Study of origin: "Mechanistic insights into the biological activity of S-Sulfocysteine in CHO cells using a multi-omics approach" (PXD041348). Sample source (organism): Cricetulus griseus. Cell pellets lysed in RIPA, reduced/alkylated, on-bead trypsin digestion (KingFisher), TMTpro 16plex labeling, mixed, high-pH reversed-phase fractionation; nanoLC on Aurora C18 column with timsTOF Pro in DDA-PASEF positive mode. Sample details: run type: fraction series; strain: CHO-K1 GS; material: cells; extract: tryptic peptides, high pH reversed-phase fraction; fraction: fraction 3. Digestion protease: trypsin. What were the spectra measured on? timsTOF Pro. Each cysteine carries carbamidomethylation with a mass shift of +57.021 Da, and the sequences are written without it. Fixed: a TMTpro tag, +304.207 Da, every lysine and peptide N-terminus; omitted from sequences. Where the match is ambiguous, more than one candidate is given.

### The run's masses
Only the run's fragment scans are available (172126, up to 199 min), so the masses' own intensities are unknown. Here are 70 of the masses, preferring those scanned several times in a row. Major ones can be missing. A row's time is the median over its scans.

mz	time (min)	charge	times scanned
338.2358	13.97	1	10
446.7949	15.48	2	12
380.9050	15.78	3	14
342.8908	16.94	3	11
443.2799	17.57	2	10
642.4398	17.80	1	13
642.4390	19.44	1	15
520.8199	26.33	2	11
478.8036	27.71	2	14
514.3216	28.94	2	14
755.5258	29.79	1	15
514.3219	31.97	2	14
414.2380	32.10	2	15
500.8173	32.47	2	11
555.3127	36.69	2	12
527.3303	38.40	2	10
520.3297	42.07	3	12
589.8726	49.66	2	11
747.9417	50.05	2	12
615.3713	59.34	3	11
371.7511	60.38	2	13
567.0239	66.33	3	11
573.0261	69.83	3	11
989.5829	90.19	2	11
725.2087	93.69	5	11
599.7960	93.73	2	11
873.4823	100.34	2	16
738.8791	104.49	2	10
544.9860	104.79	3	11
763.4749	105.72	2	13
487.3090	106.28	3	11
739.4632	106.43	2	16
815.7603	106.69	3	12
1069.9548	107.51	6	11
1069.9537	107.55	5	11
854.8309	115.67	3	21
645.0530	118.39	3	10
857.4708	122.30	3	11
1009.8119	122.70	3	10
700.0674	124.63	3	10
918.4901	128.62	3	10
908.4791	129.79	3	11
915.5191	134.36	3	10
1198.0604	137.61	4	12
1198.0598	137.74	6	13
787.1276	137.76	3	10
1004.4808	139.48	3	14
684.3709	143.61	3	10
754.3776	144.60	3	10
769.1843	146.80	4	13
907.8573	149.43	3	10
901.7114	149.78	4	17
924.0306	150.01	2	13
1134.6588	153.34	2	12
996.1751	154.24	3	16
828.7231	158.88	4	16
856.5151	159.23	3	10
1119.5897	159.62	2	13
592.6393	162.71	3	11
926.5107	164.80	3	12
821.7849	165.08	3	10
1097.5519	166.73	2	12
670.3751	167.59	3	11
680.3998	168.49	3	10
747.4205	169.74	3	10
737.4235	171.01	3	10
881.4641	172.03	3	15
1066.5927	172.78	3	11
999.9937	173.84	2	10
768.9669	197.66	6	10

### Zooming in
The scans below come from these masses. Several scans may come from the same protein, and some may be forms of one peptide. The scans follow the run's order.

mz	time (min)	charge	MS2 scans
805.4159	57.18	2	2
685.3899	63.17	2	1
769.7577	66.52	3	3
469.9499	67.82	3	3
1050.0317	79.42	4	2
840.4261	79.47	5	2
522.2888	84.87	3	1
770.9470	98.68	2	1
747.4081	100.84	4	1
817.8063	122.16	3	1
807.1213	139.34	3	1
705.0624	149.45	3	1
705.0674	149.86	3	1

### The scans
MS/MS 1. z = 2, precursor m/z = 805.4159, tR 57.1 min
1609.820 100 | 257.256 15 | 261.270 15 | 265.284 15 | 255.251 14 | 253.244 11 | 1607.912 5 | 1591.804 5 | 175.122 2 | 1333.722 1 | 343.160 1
Match: GNSPTIMNGSATR
Probability: 0.60
Protein: Unconventional myosin-XVIIIa (Myo18a, A0A9J7H4R5), if the peptide is right
Explained peaks: 175.122 [y(1)], 1609.820 [precursor]

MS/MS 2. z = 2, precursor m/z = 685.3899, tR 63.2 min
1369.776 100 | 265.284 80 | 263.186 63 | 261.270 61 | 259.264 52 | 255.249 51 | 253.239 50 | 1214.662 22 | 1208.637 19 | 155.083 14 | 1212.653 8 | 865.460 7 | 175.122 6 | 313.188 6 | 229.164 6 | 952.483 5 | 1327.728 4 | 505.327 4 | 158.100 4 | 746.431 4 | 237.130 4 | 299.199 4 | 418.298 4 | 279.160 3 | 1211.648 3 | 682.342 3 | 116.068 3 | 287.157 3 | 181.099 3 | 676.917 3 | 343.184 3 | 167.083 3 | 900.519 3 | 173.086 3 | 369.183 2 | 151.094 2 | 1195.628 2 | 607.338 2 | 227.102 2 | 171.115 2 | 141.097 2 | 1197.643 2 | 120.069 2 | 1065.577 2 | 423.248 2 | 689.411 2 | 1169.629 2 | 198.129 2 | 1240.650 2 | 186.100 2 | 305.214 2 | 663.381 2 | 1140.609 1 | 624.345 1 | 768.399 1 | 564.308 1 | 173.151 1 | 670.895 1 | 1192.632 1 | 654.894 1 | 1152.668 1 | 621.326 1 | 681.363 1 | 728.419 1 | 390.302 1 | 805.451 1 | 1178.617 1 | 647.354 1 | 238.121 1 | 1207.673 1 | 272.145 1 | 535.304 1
Match: LSPSGPGPTPR
Probability: 0.90
Protein: Kelch domain containing 4 (Klhdc4, G3GRV0)
Explained peaks: 175.122 [y(1)], 624.345 [y(6)], 681.363 [y(7)], 768.399 [y(8)], 865.460 [y(9)], 952.483 [y(10)], 418.298 [b(1)], 505.327 [b(2)], 689.411 [b(4)], 746.431 [b(5)], 900.519 [b(7)], 728.419 [b(5)-H2O], 390.302 [a(1)], 1369.776 [precursor], 305.214 [cleaved tag]

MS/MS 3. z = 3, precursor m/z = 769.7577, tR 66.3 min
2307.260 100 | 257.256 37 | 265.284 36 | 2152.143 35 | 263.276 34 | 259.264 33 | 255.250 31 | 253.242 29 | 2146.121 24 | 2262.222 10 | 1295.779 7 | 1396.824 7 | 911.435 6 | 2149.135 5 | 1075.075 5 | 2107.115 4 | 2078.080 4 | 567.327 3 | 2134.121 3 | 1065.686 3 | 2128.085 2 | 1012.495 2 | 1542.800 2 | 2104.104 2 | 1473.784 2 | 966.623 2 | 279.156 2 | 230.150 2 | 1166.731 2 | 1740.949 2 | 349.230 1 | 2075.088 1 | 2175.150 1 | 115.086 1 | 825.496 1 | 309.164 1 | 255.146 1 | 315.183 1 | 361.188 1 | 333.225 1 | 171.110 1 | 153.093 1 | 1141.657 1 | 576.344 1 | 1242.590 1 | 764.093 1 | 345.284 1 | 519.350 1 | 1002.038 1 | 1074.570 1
Match: KTQVTETPCSPPTPR
Probability: 0.90
Protein: Kelch domain containing 4 (Klhdc4, G3GRV0)
Explained peaks: 567.327 [y(5)], 911.435 [y(8)], 1012.495 [y(9)], 1242.590 [y(11)], 966.623 [b(3)], 1065.686 [b(4)], 1166.731 [b(5)], 1295.779 [b(6)], 1396.824 [b(7)], 1740.949 [b(10)], 255.146 [y(2)-NH3], 764.093 [precursor-NH3+++], 2307.260 [precursor]

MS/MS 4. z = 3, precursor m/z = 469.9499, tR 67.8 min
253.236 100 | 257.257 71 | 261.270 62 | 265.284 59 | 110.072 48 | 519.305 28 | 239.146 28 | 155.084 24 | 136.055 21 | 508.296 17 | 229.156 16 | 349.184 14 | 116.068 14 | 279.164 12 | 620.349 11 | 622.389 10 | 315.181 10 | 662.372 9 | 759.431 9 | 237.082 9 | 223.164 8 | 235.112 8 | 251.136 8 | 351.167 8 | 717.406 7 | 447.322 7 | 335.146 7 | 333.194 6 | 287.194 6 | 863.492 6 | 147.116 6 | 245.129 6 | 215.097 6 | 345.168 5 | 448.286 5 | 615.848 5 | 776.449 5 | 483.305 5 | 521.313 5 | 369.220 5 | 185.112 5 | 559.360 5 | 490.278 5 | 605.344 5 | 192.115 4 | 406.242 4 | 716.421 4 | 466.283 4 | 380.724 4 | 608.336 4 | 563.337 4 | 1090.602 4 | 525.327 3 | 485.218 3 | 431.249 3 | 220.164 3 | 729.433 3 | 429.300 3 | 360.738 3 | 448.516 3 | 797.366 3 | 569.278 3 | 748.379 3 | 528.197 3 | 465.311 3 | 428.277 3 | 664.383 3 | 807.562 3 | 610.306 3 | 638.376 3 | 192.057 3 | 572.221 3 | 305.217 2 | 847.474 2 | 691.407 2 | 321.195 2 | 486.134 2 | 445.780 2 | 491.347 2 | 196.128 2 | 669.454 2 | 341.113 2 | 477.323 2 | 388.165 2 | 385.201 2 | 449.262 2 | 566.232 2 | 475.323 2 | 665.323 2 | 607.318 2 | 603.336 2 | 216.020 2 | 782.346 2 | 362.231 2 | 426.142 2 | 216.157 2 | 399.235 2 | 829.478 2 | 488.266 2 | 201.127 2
Match: VDIPGPPPRR
Probability: 0.90
Protein: Kelch domain containing 4 (Klhdc4, G3GRV0)
Explained peaks: 428.277 [y(3)], 525.327 [y(4)], 622.389 [y(5)], 776.449 [y(7)], 519.305 [b(2)], 729.433 [b(4)], 508.296 [y(4)-NH3], 605.344 [y(5)-NH3], 662.372 [y(6)-NH3], 759.431 [y(7)-NH3]

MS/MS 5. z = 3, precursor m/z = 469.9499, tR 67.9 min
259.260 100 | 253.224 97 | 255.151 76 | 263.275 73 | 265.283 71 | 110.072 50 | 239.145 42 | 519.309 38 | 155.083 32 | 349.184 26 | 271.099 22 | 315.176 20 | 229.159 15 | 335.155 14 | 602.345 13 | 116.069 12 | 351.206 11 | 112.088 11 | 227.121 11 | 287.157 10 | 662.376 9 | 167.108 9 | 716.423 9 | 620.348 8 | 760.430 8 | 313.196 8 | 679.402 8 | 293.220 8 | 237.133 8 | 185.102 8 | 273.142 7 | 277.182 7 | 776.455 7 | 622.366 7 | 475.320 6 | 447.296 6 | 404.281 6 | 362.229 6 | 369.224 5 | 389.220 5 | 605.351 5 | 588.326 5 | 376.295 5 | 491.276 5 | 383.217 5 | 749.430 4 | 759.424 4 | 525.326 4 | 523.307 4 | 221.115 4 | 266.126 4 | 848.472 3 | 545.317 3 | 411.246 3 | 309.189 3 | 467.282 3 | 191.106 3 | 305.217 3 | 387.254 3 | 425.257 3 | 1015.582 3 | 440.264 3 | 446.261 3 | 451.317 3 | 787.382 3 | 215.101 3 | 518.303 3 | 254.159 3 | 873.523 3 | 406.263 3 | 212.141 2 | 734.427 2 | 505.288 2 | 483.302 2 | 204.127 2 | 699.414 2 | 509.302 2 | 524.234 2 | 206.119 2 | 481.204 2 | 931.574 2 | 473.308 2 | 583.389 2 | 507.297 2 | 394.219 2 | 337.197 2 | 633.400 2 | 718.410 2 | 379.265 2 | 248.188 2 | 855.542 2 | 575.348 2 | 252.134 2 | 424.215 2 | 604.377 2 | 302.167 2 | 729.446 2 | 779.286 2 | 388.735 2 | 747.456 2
Same precursor as scan 4 and at about the same time. The peaks in common include scan 4's b(2), b(4), y(4) and y(7).
Match: VDIPGPPPRR
Probability: 0.90
Protein: Kelch domain containing 4 (Klhdc4, G3GRV0)
Explained peaks: 525.326 [y(4)], 622.366 [y(5)], 679.402 [y(6)], 776.455 [y(7)], 388.735 [y(7)++], 404.281 [b(1)], 519.309 [b(2)], 729.446 [b(4)], 411.246 [y(3)-NH3], 605.351 [y(5)-NH3], 662.376 [y(6)-NH3], 759.424 [y(7)-NH3], 376.295 [a(1)], 112.088 [imm(R-NH3)], 305.217 [cleaved tag]

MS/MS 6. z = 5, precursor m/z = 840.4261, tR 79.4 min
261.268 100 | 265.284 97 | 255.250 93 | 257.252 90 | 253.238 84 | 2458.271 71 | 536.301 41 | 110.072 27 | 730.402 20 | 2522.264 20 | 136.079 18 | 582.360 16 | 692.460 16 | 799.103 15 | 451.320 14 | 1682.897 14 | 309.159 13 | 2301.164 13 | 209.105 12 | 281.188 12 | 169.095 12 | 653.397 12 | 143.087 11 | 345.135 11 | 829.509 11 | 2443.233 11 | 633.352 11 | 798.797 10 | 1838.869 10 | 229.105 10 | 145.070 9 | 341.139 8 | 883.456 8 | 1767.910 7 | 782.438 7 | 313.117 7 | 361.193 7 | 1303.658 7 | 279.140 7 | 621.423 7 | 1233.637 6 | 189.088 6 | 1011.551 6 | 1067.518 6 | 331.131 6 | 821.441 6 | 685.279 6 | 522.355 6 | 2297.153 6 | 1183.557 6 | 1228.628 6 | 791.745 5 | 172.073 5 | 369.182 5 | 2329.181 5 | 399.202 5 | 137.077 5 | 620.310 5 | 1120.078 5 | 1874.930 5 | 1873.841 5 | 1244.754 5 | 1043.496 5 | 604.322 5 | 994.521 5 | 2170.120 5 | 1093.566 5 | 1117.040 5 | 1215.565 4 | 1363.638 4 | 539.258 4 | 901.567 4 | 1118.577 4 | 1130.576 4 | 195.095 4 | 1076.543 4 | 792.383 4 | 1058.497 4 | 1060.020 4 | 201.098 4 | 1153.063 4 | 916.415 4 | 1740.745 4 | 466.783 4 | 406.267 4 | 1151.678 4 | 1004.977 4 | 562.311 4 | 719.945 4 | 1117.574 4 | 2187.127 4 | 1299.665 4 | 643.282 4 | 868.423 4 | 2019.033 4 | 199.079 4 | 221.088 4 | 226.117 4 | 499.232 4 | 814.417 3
Match: SSGPPPPSGTSGSEAAAGAAAPASQHPATGTGAVQTEAMK
Probability: 0.90
Protein: Caprin-1 isoform X2 (Caprin1, A0A9J7JVV4)
Explained peaks: 451.320 [y(1)], 582.360 [y(2)], 653.397 [y(3)], 782.438 [y(4)], 1093.566 [y(19)++], 1228.628 [y(23)++], 1299.665 [y(25)++], 536.301 [b(3)], 633.352 [b(4)], 730.402 [b(5)], 1011.551 [b(8)], 994.521 [y(6)-NH3], 1120.078 [y(20)-H2O++], 110.072 [imm(H)]

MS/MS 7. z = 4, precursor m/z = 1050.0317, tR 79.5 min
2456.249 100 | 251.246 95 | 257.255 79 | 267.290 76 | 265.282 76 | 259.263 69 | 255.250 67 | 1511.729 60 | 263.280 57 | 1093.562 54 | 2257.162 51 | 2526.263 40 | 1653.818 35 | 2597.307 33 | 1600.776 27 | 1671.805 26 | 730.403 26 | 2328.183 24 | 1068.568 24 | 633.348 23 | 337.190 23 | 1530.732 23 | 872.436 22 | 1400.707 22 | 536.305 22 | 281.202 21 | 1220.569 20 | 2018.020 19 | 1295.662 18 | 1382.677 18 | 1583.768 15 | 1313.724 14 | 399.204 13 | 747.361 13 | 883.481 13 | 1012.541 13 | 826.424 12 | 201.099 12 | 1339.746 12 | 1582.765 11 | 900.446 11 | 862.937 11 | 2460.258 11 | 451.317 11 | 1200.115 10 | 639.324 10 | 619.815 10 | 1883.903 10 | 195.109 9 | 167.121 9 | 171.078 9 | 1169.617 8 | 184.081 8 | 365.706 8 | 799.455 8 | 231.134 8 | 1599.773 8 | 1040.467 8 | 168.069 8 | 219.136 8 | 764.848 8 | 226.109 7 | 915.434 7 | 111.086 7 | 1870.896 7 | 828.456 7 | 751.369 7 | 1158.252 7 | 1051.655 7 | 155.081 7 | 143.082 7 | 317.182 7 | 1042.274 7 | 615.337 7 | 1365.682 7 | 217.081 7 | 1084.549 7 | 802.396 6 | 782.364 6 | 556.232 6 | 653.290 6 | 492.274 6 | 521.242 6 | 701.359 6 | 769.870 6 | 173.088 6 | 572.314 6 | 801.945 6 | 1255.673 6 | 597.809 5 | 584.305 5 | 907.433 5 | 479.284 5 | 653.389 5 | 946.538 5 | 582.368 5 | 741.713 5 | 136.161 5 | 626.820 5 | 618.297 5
Match: SSGPPPPSGTSGSEAAAGAAAPASQ(-17.03)HP(+15.99)ATGTGAVQTEAMK
Probability: 0.20
Close rivals: SSGPPPPSGTSGSEAAAGAAAP(+15.99)ASQ(-17.03)HPATGTGAVQTEAMK - 0.20
Protein: Caprin-1 isoform X2 (Caprin1, A0A9J7JVV4), if the peptide is right
Explained peaks, taking the likeliest candidate: 451.317 [y(1)], 582.368 [y(2)], 653.389 [y(3)], 883.481 [y(5)], 1339.746 [y(10)], 2526.263 [y(24)], 2597.307 [y(25)], 479.284 [b(2)], 536.305 [b(3)], 633.348 [b(4)], 730.403 [b(5)], 1068.568 [b(9)], 1169.617 [b(10)], 1400.707 [b(13)], 1600.776 [b(15)], 1671.805 [b(16)], 1870.896 [b(19)], 1084.549 [y(19)-NH3++], 615.337 [b(4)-H2O], 1295.662 [b(12)-H2O], 1382.677 [b(13)-H2O], 1511.729 [b(14)-H2O], 1582.765 [b(15)-H2O], 1653.818 [b(16)-H2O], 1583.768 [b(15)-H2O isotope]

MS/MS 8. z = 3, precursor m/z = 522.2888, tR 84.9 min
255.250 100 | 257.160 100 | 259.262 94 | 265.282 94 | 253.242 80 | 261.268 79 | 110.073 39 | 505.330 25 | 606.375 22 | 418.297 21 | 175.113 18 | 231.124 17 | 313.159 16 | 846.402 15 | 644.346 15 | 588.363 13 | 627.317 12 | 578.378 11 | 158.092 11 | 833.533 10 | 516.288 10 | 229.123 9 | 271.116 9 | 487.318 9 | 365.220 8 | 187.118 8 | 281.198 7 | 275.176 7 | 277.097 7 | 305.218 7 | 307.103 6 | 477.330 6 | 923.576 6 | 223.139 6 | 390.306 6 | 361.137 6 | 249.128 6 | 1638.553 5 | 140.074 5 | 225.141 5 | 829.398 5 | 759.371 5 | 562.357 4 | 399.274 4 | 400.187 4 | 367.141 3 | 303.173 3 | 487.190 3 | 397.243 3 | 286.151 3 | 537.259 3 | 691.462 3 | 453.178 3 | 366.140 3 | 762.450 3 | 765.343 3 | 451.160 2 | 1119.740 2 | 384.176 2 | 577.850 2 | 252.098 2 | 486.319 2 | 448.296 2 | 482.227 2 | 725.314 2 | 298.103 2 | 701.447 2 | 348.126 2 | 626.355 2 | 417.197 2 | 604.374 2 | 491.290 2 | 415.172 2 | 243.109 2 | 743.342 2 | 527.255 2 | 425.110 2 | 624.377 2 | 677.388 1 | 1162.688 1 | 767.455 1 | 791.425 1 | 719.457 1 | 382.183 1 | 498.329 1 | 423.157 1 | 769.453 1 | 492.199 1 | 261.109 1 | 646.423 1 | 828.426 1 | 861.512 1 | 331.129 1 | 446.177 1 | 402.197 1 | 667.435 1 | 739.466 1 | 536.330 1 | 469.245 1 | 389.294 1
Match: LSTLSDQVNQR
Probability: 0.99
Protein: Unconventional myosin-XVIIIa (Myo18a, A0A9J7H4R5)
Explained peaks: 303.173 [y(2)], 516.288 [y(4)], 644.346 [y(5)], 759.371 [y(6)], 846.402 [y(7)], 418.297 [b(1)], 505.330 [b(2)], 606.375 [b(3)], 719.457 [b(4)], 158.092 [y(1)-NH3], 286.151 [y(2)-NH3], 400.187 [y(3)-NH3], 627.317 [y(5)-NH3], 487.318 [b(2)-H2O], 588.363 [b(3)-H2O], 701.447 [b(4)-H2O], 390.306 [a(1)], 477.330 [a(2)], 578.378 [a(3)], 691.462 [a(4)]

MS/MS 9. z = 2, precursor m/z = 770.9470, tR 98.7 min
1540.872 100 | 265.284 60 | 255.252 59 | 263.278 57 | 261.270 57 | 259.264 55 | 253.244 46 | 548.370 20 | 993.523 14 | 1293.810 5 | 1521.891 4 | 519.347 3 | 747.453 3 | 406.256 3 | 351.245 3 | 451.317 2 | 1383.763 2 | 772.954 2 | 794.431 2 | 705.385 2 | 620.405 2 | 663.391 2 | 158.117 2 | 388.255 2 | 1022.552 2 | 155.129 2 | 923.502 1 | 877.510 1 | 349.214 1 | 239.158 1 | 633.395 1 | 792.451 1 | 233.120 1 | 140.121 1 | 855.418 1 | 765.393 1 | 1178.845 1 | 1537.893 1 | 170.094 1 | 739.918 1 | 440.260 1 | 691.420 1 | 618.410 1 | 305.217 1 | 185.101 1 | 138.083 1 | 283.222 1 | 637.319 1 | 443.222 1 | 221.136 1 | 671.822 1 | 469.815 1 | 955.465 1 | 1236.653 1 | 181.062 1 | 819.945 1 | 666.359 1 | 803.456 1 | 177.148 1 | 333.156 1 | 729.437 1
Match: TLVEMDPK
Probability: 0.90
Protein: Kelch domain containing 4 (Klhdc4, G3GRV0)
Explained peaks: 451.317 [y(1)], 548.370 [y(2)], 663.391 [y(3)], 794.431 [y(4)], 1022.552 [y(6)], 406.256 [b(1)], 519.347 [b(2)], 618.410 [b(3)], 747.453 [b(4)], 993.523 [b(6)], 729.437 [b(4)-H2O], 1540.872 [precursor]

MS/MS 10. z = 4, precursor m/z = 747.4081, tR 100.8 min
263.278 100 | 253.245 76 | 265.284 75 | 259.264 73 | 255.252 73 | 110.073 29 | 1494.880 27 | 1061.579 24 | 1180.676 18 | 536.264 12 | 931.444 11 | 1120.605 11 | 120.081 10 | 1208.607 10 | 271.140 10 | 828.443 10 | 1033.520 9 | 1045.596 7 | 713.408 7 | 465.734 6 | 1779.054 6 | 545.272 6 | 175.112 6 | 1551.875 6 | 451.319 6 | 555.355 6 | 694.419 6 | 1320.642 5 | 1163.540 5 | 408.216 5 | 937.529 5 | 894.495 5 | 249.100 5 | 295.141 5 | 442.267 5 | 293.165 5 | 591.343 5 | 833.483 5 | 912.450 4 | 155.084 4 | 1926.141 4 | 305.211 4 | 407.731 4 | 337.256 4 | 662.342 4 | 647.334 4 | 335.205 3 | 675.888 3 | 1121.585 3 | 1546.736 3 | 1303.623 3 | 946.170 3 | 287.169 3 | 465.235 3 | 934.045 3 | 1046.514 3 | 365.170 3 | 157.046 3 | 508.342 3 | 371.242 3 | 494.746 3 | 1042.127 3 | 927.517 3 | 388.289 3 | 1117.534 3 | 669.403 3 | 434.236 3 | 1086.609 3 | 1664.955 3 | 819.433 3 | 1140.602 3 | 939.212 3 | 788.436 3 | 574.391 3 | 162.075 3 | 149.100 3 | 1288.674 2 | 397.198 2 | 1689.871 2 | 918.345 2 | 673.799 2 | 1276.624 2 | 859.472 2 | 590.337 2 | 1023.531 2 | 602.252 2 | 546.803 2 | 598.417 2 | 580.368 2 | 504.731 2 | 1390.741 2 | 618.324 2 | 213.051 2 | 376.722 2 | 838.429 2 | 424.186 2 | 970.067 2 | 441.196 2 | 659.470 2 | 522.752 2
Match: GTQHSDMFLLKPEEAGEGK
Probability: 0.90
Protein: Kelch domain containing 4 (Klhdc4, G3GRV0)
Explained peaks: 451.319 [y(1)], 508.342 [y(2)], 694.419 [y(4)], 894.495 [y(6)], 1023.531 [y(7)], 833.483 [y(10)++], 1779.054 [y(11)], 1926.141 [y(12)], 1086.609 [y(14)++], 591.343 [b(3)], 408.216 [b(5)++], 465.734 [b(6)++], 1121.585 [y(15)-NH3++], 912.450 [b(6)-H2O], 1303.623 [b(9)-H2O], 110.073 [imm(H)], 120.081 [imm(F)]

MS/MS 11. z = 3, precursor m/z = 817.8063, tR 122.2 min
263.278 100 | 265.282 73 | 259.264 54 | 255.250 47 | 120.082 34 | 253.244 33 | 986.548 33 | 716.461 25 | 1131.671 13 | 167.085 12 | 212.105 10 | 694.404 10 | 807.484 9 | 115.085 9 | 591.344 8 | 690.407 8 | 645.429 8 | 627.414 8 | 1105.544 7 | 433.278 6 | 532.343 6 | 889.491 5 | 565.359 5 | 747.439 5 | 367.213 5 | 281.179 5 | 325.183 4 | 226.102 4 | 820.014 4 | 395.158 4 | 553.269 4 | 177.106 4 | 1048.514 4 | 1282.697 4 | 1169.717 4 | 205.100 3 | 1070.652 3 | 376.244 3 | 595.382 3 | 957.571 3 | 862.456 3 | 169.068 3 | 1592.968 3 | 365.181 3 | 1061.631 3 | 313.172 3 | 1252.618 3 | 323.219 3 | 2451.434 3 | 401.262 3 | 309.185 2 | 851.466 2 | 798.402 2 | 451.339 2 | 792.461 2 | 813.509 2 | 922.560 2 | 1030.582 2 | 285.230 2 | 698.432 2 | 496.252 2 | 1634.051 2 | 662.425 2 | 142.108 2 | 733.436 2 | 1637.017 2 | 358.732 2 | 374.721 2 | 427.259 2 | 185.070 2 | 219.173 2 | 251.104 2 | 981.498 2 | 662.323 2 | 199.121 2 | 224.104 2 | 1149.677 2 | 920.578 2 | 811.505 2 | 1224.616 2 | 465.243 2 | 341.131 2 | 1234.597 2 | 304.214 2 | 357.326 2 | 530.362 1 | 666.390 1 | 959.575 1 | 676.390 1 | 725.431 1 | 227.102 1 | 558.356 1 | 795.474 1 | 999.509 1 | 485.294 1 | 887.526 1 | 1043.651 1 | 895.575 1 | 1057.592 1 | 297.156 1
Match: QVLAPSGLVPQAPPKPED
Probability: 0.99
Protein: Kelch domain containing 4 (Klhdc4, G3GRV0)
Explained peaks: 889.491 [y(5)], 986.548 [y(6)], 1057.592 [y(7)], 1282.697 [y(9)], 433.278 [b(1)], 532.343 [b(2)], 645.429 [b(3)], 716.461 [b(4)], 813.509 [b(5)], 957.571 [b(7)], 1070.652 [b(8)], 1169.717 [b(9)], 627.414 [b(3)-H2O]

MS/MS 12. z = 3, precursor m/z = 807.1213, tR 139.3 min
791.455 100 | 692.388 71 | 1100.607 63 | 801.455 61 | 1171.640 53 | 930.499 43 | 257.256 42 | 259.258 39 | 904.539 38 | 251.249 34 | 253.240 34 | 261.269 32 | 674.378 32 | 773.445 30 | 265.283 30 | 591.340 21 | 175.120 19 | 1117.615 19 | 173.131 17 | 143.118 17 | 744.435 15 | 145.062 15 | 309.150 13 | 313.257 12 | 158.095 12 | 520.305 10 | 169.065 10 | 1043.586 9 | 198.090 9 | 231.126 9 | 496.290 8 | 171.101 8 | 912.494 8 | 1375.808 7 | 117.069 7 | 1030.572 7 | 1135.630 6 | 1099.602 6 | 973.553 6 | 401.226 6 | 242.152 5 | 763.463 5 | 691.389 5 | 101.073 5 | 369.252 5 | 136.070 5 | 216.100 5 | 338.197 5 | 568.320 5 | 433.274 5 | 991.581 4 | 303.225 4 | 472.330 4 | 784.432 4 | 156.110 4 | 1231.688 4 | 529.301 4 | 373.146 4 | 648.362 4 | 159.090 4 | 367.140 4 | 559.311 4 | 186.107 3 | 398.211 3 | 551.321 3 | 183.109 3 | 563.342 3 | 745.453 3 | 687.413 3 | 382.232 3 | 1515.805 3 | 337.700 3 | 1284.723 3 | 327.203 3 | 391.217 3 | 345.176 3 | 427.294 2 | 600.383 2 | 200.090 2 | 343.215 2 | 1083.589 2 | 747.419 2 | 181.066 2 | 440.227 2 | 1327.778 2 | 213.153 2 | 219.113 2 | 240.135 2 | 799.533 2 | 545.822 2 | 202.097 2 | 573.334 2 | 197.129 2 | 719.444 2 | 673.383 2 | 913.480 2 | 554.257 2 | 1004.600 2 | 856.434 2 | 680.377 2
Match: AGSATVLSGSIAGLEGGSQLALR
Probability: 0.99
Protein: Unconventional myosin-XVIIIa (Myo18a, A0A9J7H4R5)
Explained peaks: 175.120 [y(1)], 472.330 [y(4)], 600.383 [y(5)], 687.413 [y(6)], 744.435 [y(7)], 801.455 [y(8)], 401.226 [y(8)++], 930.499 [y(9)], 1043.586 [y(10)], 1100.607 [y(11)], 1171.640 [y(12)], 1284.723 [y(13)], 1515.805 [y(16)], 433.274 [b(2)], 520.305 [b(3)], 591.340 [b(4)], 692.388 [b(5)], 791.455 [b(6)], 904.539 [b(7)], 991.581 [b(8)], 1135.630 [b(10)], 158.095 [y(1)-NH3], 784.432 [y(8)-NH3], 912.494 [y(9)-H2O], 913.480 [y(9)-NH3], 1083.589 [y(11)-NH3], 573.334 [b(4)-H2O], 674.378 [b(5)-H2O], 773.445 [b(6)-H2O], 973.553 [b(8)-H2O], 1030.572 [b(9)-H2O], 1117.615 [b(10)-H2O], 563.342 [a(4)], 763.463 [a(6)], 145.062 [internal GS], 345.176 [internal LSGS]

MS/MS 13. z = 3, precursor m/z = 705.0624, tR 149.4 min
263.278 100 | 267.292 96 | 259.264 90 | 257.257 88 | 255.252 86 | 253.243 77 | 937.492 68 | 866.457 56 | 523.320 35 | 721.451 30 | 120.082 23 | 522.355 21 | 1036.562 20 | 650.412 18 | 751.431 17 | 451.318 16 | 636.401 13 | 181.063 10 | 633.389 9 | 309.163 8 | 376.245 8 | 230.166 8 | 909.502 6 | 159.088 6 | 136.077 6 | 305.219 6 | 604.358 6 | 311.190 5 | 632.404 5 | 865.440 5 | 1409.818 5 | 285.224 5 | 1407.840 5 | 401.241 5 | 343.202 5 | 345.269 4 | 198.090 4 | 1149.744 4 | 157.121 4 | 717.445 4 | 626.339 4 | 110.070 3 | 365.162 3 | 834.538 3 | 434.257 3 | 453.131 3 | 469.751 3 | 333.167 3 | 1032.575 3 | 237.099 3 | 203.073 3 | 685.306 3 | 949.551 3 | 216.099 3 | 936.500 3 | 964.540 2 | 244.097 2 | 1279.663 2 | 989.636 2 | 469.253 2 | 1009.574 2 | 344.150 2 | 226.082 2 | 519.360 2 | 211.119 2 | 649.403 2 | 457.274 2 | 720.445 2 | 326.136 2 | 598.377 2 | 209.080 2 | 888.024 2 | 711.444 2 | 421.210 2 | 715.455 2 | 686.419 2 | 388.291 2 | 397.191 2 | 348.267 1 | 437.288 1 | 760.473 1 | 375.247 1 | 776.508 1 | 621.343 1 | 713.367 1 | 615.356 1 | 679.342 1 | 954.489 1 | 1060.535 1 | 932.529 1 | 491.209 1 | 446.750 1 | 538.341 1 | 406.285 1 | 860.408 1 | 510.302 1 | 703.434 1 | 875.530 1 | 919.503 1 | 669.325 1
Match: AFIDDAVQDIAQAK
Probability: 0.99
Protein: Kelch domain containing 4 (Klhdc4, G3GRV0)
Explained peaks: 451.318 [y(1)], 522.355 [y(2)], 650.412 [y(3)], 721.451 [y(4)], 834.538 [y(5)], 949.551 [y(6)], 376.245 [b(1)], 523.320 [b(2)], 636.401 [b(3)], 751.431 [b(4)], 866.457 [b(5)], 937.492 [b(6)], 1036.562 [b(7)], 1279.663 [b(9)], 632.404 [y(3)-H2O], 633.389 [y(3)-NH3], 932.529 [y(6)-NH3], 615.356 [y(9)-H2O++], 909.502 [a(6)], 491.209 [internal FIDD], 120.082 [imm(F)]

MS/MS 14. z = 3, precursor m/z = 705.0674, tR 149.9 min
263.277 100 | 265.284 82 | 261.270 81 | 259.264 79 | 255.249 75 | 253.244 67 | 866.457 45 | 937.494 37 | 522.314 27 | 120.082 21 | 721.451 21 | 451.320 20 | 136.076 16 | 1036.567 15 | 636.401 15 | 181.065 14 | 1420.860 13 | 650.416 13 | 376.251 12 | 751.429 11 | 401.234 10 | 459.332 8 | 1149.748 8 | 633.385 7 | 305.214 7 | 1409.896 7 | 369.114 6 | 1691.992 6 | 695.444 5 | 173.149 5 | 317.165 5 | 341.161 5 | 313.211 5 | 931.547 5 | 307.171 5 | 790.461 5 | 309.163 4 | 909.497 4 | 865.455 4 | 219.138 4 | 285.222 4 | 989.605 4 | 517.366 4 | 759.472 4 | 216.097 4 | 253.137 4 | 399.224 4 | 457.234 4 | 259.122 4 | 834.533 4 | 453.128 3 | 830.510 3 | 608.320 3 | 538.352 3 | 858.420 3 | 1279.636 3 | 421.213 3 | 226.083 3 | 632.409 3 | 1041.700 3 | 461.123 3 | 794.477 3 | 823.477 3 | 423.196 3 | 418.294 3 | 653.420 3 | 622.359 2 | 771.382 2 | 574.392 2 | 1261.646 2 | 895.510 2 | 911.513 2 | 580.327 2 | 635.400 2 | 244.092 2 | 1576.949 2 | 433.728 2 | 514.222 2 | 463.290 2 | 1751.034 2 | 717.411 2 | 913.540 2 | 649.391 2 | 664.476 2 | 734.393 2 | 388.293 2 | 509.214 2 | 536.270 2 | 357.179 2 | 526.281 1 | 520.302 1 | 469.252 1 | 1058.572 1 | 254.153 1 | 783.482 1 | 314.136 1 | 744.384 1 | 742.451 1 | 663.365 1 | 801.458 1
The same precursor as scan 13 and at about the same time. The peaks in common include scan 13's b(5), b(6), b(7), b(9), y(1), y(3), y(4) and y(5).
Match: AFIDDAVQDIAQAK
Probability: 0.99
Protein: Kelch domain containing 4 (Klhdc4, G3GRV0)
Explained peaks: 451.320 [y(1)], 650.416 [y(3)], 721.451 [y(4)], 834.533 [y(5)], 376.251 [b(1)], 636.401 [b(3)], 751.429 [b(4)], 866.457 [b(5)], 937.494 [b(6)], 1036.567 [b(7)], 1279.636 [b(9)], 633.385 [y(3)-NH3], 931.547 [y(6)-H2O], 1261.646 [b(9)-H2O], 909.497 [a(6)], 357.179 [internal QDI], 120.082 [imm(F)], 305.214 [cleaved tag]

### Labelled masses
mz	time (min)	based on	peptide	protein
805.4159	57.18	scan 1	GNSPTIMNGSATR (uncertain)	Myo18a, if the peptide is right
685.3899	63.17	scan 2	LSPSGPGPTPR	Klhdc4
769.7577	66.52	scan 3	KTQVTETPCSPPTPR	Klhdc4
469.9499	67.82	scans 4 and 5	VDIPGPPPRR	Klhdc4
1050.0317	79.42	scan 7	SSGPPPPSGTSGSEAAAGAAAPASQ(-17.03)HP(+15.99)ATGTGAVQTEAMK (only a guess)	Caprin1, if the peptide is right
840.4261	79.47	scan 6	SSGPPPPSGTSGSEAAAGAAAPASQHPATGTGAVQTEAMK	Caprin1
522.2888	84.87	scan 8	LSTLSDQVNQR	Myo18a
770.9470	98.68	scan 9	TLVEMDPK	Klhdc4
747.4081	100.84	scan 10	GTQHSDMFLLKPEEAGEGK	Klhdc4
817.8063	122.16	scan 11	QVLAPSGLVPQAPPKPED	Klhdc4
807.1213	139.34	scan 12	AGSATVLSGSIAGLEGGSQLALR	Myo18a
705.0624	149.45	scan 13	AFIDDAVQDIAQAK	Klhdc4
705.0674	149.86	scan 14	AFIDDAVQDIAQAK	Klhdc4

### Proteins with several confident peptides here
- Scans 2, 3, 4, 5, 9, 10, 11, 13 and 14: 7 peptides of Kelch domain containing 4 (Klhdc4, G3GRV0). These scans cover residues 50-64, 110-119, 221-231, 262-280, 400-417, 476-483 and 575-588 of its 589 residues.
- Scans 8 and 12: 2 peptides of Unconventional myosin-XVIIIa (Myo18a, A0A9J7H4R5). These scans cover residues 1026-1048 and 1684-1694 of its 2488 residues. Scan 1 may belong here too.